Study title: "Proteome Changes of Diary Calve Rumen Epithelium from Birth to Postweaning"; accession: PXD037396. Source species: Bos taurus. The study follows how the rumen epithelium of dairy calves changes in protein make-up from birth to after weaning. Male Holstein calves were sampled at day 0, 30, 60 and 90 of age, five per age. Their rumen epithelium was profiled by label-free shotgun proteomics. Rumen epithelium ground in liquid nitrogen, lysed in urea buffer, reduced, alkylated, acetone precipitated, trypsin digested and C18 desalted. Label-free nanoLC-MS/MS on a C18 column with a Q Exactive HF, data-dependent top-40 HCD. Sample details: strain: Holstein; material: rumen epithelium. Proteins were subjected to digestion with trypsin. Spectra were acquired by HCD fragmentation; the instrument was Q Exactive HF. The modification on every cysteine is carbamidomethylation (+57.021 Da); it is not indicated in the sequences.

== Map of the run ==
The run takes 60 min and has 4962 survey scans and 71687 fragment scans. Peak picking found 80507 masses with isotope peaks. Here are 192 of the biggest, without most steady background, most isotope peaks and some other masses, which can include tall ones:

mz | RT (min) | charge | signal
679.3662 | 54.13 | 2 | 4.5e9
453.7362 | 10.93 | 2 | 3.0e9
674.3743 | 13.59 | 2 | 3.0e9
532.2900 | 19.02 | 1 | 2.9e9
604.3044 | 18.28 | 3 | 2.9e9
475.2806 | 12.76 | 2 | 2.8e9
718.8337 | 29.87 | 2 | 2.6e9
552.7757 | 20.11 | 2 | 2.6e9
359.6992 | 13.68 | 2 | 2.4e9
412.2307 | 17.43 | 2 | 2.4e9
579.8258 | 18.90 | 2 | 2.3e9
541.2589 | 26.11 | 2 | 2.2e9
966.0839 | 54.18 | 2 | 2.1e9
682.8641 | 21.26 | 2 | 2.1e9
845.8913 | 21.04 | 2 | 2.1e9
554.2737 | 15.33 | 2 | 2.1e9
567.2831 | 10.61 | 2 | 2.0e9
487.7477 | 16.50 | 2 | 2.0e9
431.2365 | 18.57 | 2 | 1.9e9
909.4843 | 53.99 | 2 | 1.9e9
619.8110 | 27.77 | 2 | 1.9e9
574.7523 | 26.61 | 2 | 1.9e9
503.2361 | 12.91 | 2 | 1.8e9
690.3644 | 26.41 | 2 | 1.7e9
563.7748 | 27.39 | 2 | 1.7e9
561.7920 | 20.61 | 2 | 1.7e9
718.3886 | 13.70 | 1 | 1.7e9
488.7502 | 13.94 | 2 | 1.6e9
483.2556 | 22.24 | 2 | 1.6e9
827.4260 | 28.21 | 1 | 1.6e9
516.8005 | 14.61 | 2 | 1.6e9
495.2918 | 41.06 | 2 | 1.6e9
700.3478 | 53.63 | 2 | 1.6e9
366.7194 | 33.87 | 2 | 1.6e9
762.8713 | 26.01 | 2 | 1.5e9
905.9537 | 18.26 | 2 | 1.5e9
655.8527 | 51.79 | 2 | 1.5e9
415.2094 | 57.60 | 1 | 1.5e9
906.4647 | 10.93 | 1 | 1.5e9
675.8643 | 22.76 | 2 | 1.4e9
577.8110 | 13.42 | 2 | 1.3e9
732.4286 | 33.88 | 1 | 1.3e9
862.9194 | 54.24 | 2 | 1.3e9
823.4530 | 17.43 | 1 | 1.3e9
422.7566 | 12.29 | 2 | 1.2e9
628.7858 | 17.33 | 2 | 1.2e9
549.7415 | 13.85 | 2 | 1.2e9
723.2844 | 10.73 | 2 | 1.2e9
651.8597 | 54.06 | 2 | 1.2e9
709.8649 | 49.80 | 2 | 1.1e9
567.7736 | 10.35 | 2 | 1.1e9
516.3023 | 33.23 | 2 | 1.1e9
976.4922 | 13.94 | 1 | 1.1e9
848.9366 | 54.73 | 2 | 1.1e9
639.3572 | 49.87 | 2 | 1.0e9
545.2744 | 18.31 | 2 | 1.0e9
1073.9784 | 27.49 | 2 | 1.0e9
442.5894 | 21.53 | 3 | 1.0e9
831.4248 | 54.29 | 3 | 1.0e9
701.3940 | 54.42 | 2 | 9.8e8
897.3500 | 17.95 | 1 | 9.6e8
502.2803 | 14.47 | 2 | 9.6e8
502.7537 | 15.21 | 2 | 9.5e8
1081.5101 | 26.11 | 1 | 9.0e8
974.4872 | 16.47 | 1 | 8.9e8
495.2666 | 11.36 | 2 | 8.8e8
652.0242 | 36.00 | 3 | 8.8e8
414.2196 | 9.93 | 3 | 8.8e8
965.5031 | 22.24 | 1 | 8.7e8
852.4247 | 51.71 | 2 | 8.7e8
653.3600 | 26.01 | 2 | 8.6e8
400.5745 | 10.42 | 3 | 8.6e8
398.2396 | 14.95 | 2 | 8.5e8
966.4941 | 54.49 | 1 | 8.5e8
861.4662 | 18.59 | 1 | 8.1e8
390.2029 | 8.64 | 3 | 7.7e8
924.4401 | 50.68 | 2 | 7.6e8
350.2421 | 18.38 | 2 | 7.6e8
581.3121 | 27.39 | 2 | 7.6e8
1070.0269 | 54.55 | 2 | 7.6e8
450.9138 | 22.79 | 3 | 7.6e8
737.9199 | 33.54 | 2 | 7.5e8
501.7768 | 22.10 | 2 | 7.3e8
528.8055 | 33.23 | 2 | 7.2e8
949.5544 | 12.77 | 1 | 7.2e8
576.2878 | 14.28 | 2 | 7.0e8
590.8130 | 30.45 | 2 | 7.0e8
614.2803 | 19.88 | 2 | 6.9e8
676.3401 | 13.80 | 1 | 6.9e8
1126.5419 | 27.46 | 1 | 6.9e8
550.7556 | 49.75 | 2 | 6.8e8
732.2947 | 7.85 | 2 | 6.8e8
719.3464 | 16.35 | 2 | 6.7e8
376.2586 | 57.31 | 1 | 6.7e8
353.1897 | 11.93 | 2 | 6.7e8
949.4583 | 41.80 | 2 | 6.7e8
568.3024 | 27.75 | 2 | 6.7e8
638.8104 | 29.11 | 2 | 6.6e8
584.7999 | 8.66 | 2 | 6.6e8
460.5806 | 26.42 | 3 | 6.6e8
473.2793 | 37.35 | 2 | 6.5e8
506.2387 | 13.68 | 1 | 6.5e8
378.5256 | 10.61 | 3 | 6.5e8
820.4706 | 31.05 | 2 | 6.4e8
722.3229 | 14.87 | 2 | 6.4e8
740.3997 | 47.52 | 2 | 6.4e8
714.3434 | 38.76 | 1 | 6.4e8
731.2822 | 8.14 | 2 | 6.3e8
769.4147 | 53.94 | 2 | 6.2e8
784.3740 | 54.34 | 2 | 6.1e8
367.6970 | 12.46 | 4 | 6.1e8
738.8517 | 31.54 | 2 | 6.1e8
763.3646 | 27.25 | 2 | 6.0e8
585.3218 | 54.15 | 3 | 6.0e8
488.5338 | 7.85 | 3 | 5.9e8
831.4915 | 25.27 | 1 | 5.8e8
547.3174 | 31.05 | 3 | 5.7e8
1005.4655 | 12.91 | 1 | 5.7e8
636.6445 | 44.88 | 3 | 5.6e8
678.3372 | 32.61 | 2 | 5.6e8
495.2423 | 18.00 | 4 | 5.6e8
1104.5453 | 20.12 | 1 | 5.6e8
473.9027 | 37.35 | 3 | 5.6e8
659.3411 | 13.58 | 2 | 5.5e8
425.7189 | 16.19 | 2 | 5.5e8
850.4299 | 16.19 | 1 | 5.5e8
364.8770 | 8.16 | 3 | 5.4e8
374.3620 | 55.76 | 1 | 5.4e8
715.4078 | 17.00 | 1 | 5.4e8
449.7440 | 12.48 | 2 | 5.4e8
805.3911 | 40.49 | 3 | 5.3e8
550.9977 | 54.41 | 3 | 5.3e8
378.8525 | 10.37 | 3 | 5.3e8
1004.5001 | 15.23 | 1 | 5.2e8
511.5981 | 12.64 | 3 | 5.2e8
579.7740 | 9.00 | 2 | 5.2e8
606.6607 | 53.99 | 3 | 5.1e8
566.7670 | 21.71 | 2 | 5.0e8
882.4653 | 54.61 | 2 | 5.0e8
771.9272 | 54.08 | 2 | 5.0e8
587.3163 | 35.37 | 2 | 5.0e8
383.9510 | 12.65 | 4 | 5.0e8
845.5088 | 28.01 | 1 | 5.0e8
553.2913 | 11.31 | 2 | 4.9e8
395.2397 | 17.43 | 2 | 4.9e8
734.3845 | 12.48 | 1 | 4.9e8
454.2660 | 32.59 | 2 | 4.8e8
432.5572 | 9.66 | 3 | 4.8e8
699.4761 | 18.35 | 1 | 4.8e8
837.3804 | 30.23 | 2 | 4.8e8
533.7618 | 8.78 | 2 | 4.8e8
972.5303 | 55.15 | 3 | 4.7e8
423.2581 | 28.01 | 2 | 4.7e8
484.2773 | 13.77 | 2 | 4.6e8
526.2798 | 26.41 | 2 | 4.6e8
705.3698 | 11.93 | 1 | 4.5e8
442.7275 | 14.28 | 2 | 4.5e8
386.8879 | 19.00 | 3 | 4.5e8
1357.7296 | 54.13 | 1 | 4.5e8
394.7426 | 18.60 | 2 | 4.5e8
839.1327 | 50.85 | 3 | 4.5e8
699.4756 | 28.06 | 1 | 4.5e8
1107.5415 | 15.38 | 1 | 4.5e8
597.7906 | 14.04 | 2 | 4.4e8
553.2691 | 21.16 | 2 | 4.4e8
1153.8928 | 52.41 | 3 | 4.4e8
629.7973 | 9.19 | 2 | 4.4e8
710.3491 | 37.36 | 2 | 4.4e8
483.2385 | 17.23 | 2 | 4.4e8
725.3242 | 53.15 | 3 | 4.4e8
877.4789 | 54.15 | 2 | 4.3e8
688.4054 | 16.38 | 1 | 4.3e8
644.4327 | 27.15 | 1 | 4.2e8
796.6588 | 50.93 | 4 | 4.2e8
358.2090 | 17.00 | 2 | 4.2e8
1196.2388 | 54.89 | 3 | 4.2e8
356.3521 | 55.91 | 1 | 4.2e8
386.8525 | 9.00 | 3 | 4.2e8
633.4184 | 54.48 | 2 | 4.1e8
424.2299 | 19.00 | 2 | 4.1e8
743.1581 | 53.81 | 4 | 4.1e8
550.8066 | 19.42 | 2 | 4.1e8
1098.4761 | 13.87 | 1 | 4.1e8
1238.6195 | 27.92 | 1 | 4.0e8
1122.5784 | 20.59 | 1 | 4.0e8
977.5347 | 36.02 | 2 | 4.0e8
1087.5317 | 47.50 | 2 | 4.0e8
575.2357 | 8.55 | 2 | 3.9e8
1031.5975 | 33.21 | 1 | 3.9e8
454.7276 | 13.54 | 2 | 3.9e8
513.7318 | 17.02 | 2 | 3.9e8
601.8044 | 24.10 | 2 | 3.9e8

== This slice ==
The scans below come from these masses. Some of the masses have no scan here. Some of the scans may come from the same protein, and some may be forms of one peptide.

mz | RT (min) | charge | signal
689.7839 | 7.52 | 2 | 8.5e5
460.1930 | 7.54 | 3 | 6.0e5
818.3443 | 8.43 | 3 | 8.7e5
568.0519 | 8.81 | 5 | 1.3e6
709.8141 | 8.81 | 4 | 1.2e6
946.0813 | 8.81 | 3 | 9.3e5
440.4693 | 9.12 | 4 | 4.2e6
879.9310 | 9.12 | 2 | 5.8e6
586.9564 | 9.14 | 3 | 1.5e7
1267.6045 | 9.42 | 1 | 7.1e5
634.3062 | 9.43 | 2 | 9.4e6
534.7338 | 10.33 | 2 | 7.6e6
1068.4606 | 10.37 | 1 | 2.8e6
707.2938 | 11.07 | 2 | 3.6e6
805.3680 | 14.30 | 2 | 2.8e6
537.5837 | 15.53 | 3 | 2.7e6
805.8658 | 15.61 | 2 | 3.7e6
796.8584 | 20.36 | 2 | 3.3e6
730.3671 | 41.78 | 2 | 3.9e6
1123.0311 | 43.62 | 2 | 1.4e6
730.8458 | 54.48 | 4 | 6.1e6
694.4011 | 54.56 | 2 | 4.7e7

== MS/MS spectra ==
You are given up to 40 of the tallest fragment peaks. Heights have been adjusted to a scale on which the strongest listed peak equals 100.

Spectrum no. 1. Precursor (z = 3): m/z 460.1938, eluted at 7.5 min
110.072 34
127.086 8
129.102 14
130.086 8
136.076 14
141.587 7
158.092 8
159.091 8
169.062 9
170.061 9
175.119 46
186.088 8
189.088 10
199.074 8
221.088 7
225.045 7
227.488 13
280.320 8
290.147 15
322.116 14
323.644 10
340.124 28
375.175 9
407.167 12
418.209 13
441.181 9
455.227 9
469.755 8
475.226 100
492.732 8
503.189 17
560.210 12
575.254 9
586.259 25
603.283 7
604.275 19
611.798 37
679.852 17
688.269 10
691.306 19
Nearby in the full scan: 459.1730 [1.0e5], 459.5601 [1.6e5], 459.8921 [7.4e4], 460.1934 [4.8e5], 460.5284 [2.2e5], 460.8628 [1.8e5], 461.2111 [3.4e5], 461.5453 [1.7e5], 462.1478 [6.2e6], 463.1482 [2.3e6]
Top hit: DSHYGQSEGQDR 0.99
Source protein: Repetin (RPTN, A0A3Q1M4I0)
Interpreted peaks: immonium H = 110.072; immonium Y = 136.076; y1-NH3+ = 158.092; y1+ = 175.119; GQ internal = 186.088; y2+ = 290.147; b3-H2O+ = 322.116; b3+ = 340.124; y3+ = 418.209; y4+ = 475.226; b4+ = 503.189; b5+ = 560.210; y5-H2O+ = 586.259; y5+ = 604.275; b6+ = 688.269; y6+ = 691.306

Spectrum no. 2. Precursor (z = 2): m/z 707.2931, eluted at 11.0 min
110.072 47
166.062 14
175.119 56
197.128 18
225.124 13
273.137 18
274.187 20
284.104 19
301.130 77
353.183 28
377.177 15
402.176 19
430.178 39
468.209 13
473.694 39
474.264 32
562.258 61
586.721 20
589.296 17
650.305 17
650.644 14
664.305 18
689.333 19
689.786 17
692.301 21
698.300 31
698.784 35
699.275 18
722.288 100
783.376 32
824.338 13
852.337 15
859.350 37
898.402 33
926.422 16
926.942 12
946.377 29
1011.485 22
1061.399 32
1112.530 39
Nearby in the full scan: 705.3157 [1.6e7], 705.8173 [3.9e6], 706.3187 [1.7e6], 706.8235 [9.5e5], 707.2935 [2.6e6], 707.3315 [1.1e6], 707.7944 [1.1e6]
Top hit: [Gln->pyro-Glu]-QLQDSHCGQSDR 0.99
Source protein: Repetin (RPTN, A0A3Q1M4I0)
Interpreted peaks: immonium H = 110.072; y1+ = 175.119; a2+ = 197.128; b2+ = 225.124; b3+ = 353.183; y3+ = 377.177; y7++ = 430.178; b4+ = 468.209; y8++ = 473.694; y5+ = 562.258; y10-NH3++ = 586.721; a6+ = 664.305; b6+ = 692.301; precursor-NH3++ = 698.784; y6+ = 722.288; a7+ = 824.338; b7+ = 852.337; y7+ = 859.350; y8+ = 946.377; y9+ = 1061.399

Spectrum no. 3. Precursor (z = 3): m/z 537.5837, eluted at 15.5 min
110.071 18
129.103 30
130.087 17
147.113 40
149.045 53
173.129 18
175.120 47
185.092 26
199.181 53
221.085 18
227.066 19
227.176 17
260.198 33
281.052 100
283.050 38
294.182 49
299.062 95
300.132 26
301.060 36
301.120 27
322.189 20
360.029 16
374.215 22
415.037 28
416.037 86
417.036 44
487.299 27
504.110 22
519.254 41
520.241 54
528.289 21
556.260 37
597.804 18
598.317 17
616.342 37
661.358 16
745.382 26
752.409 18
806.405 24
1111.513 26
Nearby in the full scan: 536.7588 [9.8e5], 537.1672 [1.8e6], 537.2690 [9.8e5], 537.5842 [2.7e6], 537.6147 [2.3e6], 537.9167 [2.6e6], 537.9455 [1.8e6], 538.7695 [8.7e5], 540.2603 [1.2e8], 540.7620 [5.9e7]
Top hit: ENGDSTSLCKEELK at M+1 0.50; or EN[Deamidated]GDSTSLCKEELK 0.40
Source protein: Repetin (RPTN, A0A3Q1M4I0)
Interpreted peaks, assuming the first: y1-H2O+ = 129.103; y1-NH3+ = 130.087; y1+ = 147.113; b2-NH3+ = 227.066; y2+ = 260.198; b3+ = 301.120; y10++ = 597.804; y6+ = 806.405

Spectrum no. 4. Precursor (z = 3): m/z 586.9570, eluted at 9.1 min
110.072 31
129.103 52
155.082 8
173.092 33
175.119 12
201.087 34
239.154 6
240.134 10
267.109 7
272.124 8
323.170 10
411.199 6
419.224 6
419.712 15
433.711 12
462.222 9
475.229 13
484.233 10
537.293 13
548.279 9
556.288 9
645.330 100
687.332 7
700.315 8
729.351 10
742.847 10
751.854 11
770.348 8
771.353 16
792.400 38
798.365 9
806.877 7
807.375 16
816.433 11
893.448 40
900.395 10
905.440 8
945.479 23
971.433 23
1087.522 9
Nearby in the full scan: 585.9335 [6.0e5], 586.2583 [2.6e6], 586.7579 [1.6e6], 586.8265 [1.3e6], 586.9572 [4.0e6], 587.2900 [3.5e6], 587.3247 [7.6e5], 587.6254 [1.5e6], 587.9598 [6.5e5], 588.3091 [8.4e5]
Top hit: KQEGTQGHTFPTNTGR 0.99
Source protein: Repetin (RPTN, A0A3Q1M4I0)
Interpreted peaks: immonium H = 110.072; y1+ = 175.119; b2-H2O+ = 239.154; b2-NH3+ = 240.134; y6++ = 323.170; b8++ = 433.711; b9-H2O++ = 475.229; b9++ = 484.233; y5+ = 548.279; y6+ = 645.330; y13++ = 687.332; b7+ = 729.351; y14-H2O++ = 742.847; y14++ = 751.854; y7+ = 792.400; y15-H2O++ = 806.877; y15-NH3++ = 807.375; y8+ = 893.448; y10+ = 1087.522

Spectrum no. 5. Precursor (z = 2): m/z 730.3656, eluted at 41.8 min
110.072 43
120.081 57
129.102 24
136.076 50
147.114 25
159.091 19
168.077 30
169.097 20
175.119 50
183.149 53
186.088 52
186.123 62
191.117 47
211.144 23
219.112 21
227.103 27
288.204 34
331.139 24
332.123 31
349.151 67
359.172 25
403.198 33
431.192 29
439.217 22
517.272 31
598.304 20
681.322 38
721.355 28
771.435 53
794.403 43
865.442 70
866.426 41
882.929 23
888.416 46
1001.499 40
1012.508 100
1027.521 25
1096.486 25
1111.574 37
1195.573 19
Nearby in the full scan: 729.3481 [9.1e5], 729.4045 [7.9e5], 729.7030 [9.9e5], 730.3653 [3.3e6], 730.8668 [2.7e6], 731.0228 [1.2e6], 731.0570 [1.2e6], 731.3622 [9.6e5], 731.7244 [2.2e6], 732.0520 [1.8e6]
Top hit: QGYVFALNQYEK 0.99
Source protein: Repetin (RPTN, A0A3Q1M4I0)
Interpreted peaks: immonium F = 120.081; y1-H2O+ = 129.102; immonium Y = 136.076; y1+ = 147.114; b2-H2O+ = 168.077; b2+ = 186.088; FA-CO internal = 191.117; FA internal = 219.112; b3-H2O+ = 331.139; b3-NH3+ = 332.123; b3+ = 349.151; b4-NH3+ = 431.192; y3+ = 439.217; y5+ = 681.322; precursor-H2O++ = 721.355; y6+ = 794.403; y7+ = 865.442; y8+ = 1012.508; y9+ = 1111.574

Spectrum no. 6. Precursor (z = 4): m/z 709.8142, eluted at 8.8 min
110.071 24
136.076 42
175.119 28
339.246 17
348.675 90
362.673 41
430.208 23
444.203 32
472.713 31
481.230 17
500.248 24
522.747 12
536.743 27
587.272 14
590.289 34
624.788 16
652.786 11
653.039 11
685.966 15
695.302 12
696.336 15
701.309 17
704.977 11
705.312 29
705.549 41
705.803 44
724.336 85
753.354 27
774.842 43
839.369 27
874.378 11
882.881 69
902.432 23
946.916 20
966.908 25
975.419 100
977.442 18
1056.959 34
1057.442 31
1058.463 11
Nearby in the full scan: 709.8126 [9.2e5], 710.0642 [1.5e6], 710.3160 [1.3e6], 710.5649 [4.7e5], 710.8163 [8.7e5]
Top hit: LDRDSHYGQSEGQDRDSHYGQTER 0.99
Source protein: Repetin (RPTN, A0A3Q1M4I0)
Interpreted peaks: immonium H = 110.071; immonium Y = 136.076; y1+ = 175.119; b6++ = 362.673; b7++ = 444.203; b8++ = 472.713; b4+ = 500.248; b9++ = 536.743; b5+ = 587.272; y5+ = 590.289; y10++ = 624.788; y22++++ = 652.786; y22++++ iso1 = 653.039; b18+++ = 695.302; y18+++ = 704.977; precursor-H2O++++ = 705.312; precursor-NH3++++ = 705.549; precursor-NH3++++ iso1 = 705.803; b6+ = 724.336; y6+ = 753.354; y13++ = 774.842; y14++ = 839.369; y15-NH3++ = 874.378; y15++ = 882.881; y16++ = 946.916; y17-NH3++ = 966.908; y17++ = 975.419; y8+ = 977.442; y18++ = 1056.959

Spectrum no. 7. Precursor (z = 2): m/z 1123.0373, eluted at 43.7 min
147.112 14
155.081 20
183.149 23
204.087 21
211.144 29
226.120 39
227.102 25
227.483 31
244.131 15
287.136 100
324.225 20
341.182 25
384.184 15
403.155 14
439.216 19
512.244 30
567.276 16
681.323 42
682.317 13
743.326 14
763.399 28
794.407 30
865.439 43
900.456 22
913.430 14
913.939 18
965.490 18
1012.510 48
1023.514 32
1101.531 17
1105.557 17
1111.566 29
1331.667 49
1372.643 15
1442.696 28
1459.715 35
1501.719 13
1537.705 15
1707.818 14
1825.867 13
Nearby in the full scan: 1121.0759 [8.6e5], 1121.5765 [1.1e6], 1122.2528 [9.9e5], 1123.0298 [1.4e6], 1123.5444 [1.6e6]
Top hit: SGSGNPERQGYVFALNQYEK at M+1 0.95
Source protein: Repetin (RPTN, A0A3Q1M4I0)
Interpreted peaks: y1+ = 147.112; b5+ = 403.155; y3+ = 439.216; y4+ = 567.276; y5+ = 681.323; y6+ = 794.407; y7+ = 865.439; y8+ = 1012.510; y9+ = 1111.566; y11+ = 1331.667; y12-NH3+ = 1442.696; y12+ = 1459.715

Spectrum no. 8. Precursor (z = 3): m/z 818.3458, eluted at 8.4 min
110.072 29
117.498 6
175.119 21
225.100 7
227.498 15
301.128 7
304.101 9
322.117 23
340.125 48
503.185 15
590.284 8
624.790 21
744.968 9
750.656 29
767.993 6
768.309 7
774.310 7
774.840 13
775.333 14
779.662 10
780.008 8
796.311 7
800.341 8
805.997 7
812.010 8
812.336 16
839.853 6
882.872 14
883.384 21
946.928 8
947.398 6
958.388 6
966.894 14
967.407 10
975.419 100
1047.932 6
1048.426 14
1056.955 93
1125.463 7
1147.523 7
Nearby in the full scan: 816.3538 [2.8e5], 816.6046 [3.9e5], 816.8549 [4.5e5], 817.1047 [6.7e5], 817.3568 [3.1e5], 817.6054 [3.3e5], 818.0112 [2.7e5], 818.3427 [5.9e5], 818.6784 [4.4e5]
Top hit: DSHYGQSEGQDRDSHYGQTER at M+1 0.90
Source protein: Repetin (RPTN, A0A3Q1M4I0)
Interpreted peaks: immonium H = 110.072; y1+ = 175.119; SH internal = 225.100; HY internal = 301.128; b3-H2O+ = 322.117; b3+ = 340.125; b4+ = 503.185; y5+ = 590.284; y10++ = 624.790; y19+++ = 750.656; y13++ = 774.840; y20+++ = 779.662; precursor-H2O+++ = 812.010; precursor-NH3+++ = 812.336; y15++ = 882.872; y16++ = 946.928; y17-NH3++ = 966.894; y17++ = 975.419; y18-H2O++ = 1047.932; y18-NH3++ = 1048.426; y18++ = 1056.955; y19++ = 1125.463

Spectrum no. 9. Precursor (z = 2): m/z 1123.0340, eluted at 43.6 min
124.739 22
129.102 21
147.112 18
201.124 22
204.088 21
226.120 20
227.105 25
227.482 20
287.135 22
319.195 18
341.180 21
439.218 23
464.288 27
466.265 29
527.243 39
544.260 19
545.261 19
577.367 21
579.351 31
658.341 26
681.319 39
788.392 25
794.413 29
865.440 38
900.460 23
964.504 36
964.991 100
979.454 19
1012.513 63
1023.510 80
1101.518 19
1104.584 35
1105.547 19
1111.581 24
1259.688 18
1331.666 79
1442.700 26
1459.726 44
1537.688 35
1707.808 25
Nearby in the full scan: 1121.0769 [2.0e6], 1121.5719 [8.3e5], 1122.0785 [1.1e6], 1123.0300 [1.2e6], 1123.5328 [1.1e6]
Top hit: SGSGNPERQGYVFALNQYEK at M+1 0.60; or SGSGNPERQ[Deamidated]GYVFALNQYEK 0.15; or SGSGN[Deamidated]PERQGYVFALNQYEK 0.10
Source protein: Repetin (RPTN, A0A3Q1M4I0)
Interpreted peaks, assuming the first: y1-H2O+ = 129.102; y1+ = 147.112; y3+ = 439.218; y5+ = 681.319; y6+ = 794.413; y7+ = 865.440; y8+ = 1012.513; y9+ = 1111.581; y11+ = 1331.666; y12-NH3+ = 1442.700; y12+ = 1459.726

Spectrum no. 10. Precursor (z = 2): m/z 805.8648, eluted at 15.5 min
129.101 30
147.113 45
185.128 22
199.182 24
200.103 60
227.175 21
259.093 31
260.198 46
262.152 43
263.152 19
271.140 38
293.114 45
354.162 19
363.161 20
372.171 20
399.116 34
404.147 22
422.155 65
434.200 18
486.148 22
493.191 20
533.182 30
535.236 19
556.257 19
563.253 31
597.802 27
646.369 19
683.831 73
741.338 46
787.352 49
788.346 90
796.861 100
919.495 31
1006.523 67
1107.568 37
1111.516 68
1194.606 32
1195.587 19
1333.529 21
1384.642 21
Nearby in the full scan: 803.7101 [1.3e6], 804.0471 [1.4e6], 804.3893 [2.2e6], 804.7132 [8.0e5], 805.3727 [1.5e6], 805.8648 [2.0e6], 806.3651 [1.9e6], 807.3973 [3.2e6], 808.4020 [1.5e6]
Top hit: EN[Deamidated]GDSTSLCKEELK 0.99
Source protein: Repetin (RPTN, A0A3Q1M4I0)
Interpreted peaks: y1-H2O+ = 129.101; y1+ = 147.113; EE internal = 259.093; y2+ = 260.198; b4-H2O+ = 399.116; b5-H2O+ = 486.148; y10++ = 597.802; y5+ = 646.369; y12++ = 683.831; y13++ = 741.338; precursor-H2O++ = 796.861; y7+ = 919.495; y8+ = 1006.523; y9+ = 1107.568; y10+ = 1194.606; b12-H2O+ = 1333.529

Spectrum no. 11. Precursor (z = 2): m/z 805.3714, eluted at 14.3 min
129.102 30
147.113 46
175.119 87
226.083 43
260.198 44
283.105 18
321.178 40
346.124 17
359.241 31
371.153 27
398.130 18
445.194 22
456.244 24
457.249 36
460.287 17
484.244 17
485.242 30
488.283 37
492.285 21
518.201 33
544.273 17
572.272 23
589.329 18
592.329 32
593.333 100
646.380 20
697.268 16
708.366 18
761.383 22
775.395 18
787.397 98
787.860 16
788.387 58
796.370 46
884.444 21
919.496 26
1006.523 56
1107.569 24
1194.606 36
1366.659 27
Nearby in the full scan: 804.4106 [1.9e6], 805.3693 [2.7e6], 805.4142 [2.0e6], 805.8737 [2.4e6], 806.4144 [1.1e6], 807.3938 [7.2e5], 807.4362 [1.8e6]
Compared with scan 10, this peptide measures about 0.99 Da lighter. Shared peaks include scan 10's y1+, y2+, y5+, y7+, y8+, y9+ and y10+.
Top hit: ENGDSTSLCKEELK 0.99
Source protein: Repetin (RPTN, A0A3Q1M4I0)
Interpreted peaks: y1-H2O+ = 129.102; y1+ = 147.113; b2-H2O+ = 226.083; y2+ = 260.198; b3-H2O+ = 283.105; b4-H2O+ = 398.130; y5+ = 646.380; precursor-H2O++ = 796.370; y7+ = 919.496; y8+ = 1006.523; y9+ = 1107.569; y10+ = 1194.606; y12+ = 1366.659

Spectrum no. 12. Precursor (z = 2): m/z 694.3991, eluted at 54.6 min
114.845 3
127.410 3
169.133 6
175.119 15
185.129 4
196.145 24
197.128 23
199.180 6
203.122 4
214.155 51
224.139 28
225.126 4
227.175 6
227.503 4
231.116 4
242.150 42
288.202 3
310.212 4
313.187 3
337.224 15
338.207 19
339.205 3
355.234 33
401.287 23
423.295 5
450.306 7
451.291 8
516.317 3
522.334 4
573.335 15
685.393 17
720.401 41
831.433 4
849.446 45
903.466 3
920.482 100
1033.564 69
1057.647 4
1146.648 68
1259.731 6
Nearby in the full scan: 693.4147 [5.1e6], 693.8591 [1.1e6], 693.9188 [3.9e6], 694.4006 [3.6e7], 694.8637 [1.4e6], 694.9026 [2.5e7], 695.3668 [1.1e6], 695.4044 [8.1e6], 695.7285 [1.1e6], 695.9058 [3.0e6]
Top hit: QLLLAEFGDILR 0.99
Source protein: Repetin (RPTN, A0A3Q1M4I0)
Interpreted peaks: y1+ = 175.119; LA internal = 185.129; LL-CO internal = 199.180; a2+ = 214.155; b2-H2O+ = 224.139; b2-NH3+ = 225.126; LL internal = 227.175; b2+ = 242.150; y2+ = 288.202; b3-H2O+ = 337.224; b3-NH3+ = 338.207; b3+ = 355.234; y3+ = 401.287; b4-H2O+ = 450.306; b4-NH3+ = 451.291; y4+ = 516.317; b5-NH3+ = 522.334; y5+ = 573.335; precursor-H2O++ = 685.393; y6+ = 720.401; y7-H2O+ = 831.433; y7+ = 849.446; y8+ = 920.482; y9+ = 1033.564; y10+ = 1146.648; y11+ = 1259.731

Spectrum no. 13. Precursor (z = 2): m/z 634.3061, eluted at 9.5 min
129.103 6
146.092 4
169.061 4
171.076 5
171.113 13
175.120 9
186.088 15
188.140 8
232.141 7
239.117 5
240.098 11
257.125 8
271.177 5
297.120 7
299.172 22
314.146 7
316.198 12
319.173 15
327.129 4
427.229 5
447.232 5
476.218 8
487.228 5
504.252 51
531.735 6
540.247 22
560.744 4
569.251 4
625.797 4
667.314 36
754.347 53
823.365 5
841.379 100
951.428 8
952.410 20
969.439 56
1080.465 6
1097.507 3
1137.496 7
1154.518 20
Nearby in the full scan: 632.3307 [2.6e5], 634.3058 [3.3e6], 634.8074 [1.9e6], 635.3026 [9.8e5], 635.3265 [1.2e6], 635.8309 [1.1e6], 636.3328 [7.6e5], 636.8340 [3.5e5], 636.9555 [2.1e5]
Top hit: LGQQSSYGQSGR 0.99
Source protein: Repetin (RPTN, A0A3Q1M4I0)
Interpreted peaks: b2+ = 171.113; y1+ = 175.120; GQ internal = 186.088; y2+ = 232.141; QQ internal = 257.125; a3+ = 271.177; b3+ = 299.172; GQQ internal = 314.146; y3+ = 319.173; b4+ = 427.229; y4+ = 447.232; y9-H2O++ = 476.218; y5-NH3+ = 487.228; y5+ = 504.252; y10-H2O++ = 540.247; y11-NH3++ = 569.251; precursor-NH3++ = 625.797; y6+ = 667.314; y7+ = 754.347; y8-H2O+ = 823.365; y8+ = 841.379; y9-H2O+ = 951.428; y9-NH3+ = 952.410; y9+ = 969.439; y10-NH3+ = 1080.465; y10+ = 1097.507; y11-NH3+ = 1137.496; y11+ = 1154.518

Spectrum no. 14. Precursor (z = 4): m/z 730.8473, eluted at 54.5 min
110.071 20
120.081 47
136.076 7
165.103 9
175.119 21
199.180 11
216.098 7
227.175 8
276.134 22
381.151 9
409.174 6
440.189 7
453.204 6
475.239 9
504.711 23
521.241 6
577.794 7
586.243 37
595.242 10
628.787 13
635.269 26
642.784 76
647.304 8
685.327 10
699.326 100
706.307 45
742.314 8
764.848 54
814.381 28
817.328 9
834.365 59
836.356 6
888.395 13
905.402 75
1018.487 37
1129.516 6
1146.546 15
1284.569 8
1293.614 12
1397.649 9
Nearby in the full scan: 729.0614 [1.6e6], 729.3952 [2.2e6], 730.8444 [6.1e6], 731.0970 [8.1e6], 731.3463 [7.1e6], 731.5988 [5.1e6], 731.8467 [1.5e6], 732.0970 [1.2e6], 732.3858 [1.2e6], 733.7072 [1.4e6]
Top hit: NEHVDFHEYLLMVFQLAQACYHR 0.99
Source protein: Repetin (RPTN, A0A3Q1M4I0)
Interpreted peaks: immonium H = 110.071; immonium F = 120.081; immonium Y = 136.076; y1+ = 175.119; LL-CO internal = 199.180; a2+ = 216.098; LL internal = 227.175; FQ internal = 276.134; b3+ = 381.151; y6-NH3++ = 409.174; b7++ = 440.189; y7++ = 453.204; y3+ = 475.239; b8++ = 504.711; b9++ = 586.243; b5+ = 595.242; y4+ = 635.269; b10++ = 642.784; y10++ = 647.304; b11++ = 699.326; y5+ = 706.307; b6+ = 742.314; b12++ = 764.848; b13++ = 814.381; y6+ = 834.365; y7+ = 905.402; y8+ = 1018.487; y9-NH3+ = 1129.516; y9+ = 1146.546; b10+ = 1284.569; y10+ = 1293.614; b11+ = 1397.649

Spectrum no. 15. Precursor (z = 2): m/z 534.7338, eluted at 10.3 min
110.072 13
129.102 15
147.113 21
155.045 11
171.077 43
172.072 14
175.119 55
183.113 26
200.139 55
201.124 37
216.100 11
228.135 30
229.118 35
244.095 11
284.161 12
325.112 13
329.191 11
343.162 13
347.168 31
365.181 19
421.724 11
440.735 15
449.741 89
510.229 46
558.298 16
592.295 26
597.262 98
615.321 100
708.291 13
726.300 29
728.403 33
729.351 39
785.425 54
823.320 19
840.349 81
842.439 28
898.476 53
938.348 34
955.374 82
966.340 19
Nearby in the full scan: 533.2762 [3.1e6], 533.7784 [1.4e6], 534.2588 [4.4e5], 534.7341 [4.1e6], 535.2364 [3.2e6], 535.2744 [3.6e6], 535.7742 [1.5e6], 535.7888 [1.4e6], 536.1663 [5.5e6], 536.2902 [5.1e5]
Top hit: LDNESYGDR 0.99
Source protein: Repetin (RPTN, A0A3Q1M4I0)
Interpreted peaks: y1+ = 175.119; a2+ = 201.124; b2+ = 229.118; NE internal = 244.095; b3+ = 343.162; y3+ = 347.168; y4+ = 510.229; y5+ = 597.262; y6-H2O+ = 708.291; y6+ = 726.300; y7-NH3+ = 823.320; y7+ = 840.349; y8-NH3+ = 938.348; y8+ = 955.374

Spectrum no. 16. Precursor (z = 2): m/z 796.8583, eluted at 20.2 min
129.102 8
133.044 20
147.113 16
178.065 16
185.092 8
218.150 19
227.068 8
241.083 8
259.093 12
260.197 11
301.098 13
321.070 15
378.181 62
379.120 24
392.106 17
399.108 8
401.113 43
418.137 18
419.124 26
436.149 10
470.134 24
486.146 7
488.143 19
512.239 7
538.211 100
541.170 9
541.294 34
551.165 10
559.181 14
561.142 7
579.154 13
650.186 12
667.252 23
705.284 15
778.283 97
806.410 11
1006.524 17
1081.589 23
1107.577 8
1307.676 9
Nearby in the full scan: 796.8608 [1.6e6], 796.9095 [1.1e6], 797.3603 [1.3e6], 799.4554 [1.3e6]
Top hit: EN[Ammonia-loss]GDSTSLCKEELK 0.40
Source protein: Repetin (RPTN, A0A3Q1M4I0), if the peptide is right
Interpreted peaks: y1-H2O+ = 129.102; immonium C(cam) = 133.044; y1+ = 147.113; b2+ = 227.068; y2+ = 260.197; b4+ = 399.108; b5+ = 486.146; b12++ = 667.252; y6+ = 806.410; y8+ = 1006.524; y9+ = 1107.577

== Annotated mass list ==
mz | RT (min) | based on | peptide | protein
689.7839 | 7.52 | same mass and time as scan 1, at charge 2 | DSHYGQSEGQDR | RPTN
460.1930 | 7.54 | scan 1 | DSHYGQSEGQDR | RPTN
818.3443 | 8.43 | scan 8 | DSHYGQSEGQDRDSHYGQTER at M+1 | RPTN
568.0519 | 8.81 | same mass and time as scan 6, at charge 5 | LDRDSHYGQSEGQDRDSHYGQTER | RPTN
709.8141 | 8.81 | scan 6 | LDRDSHYGQSEGQDRDSHYGQTER | RPTN
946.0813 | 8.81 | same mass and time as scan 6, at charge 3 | LDRDSHYGQSEGQDRDSHYGQTER | RPTN
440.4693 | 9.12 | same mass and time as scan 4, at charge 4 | KQEGTQGHTFPTNTGR | RPTN
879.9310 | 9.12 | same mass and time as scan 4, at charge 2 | KQEGTQGHTFPTNTGR | RPTN
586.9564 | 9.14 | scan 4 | KQEGTQGHTFPTNTGR | RPTN
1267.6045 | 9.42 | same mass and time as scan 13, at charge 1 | LGQQSSYGQSGR | RPTN
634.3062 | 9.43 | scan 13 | LGQQSSYGQSGR | RPTN
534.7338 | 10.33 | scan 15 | LDNESYGDR | RPTN
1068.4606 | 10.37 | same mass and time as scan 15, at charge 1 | LDNESYGDR | RPTN
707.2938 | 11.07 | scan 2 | [Gln->pyro-Glu]-QLQDSHCGQSDR | RPTN
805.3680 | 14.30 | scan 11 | ENGDSTSLCKEELK | RPTN
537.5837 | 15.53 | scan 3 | ENGDSTSLCKEELK at M+1 (uncertain) | RPTN
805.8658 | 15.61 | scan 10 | EN[Deamidated]GDSTSLCKEELK | RPTN
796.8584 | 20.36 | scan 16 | EN[Ammonia-loss]GDSTSLCKEELK (only a guess) | RPTN, if the peptide is right
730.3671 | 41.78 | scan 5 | QGYVFALNQYEK | RPTN
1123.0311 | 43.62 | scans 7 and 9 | SGSGNPERQGYVFALNQYEK at M+1 | RPTN
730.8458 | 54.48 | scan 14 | NEHVDFHEYLLMVFQLAQACYHR | RPTN
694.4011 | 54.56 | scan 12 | QLLLAEFGDILR | RPTN

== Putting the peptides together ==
- Scans 1, 2, 3, 4, 5, 6, 7, 8, 9, 10, 11, 12, 13, 14 and 15: 12 peptides of Repetin (RPTN, A0A3Q1M4I0). These scans cover residues 21-46, 66-97, 104-119, 164-187 and 202-245 of its 1236 residues. Scan 16 may belong here too.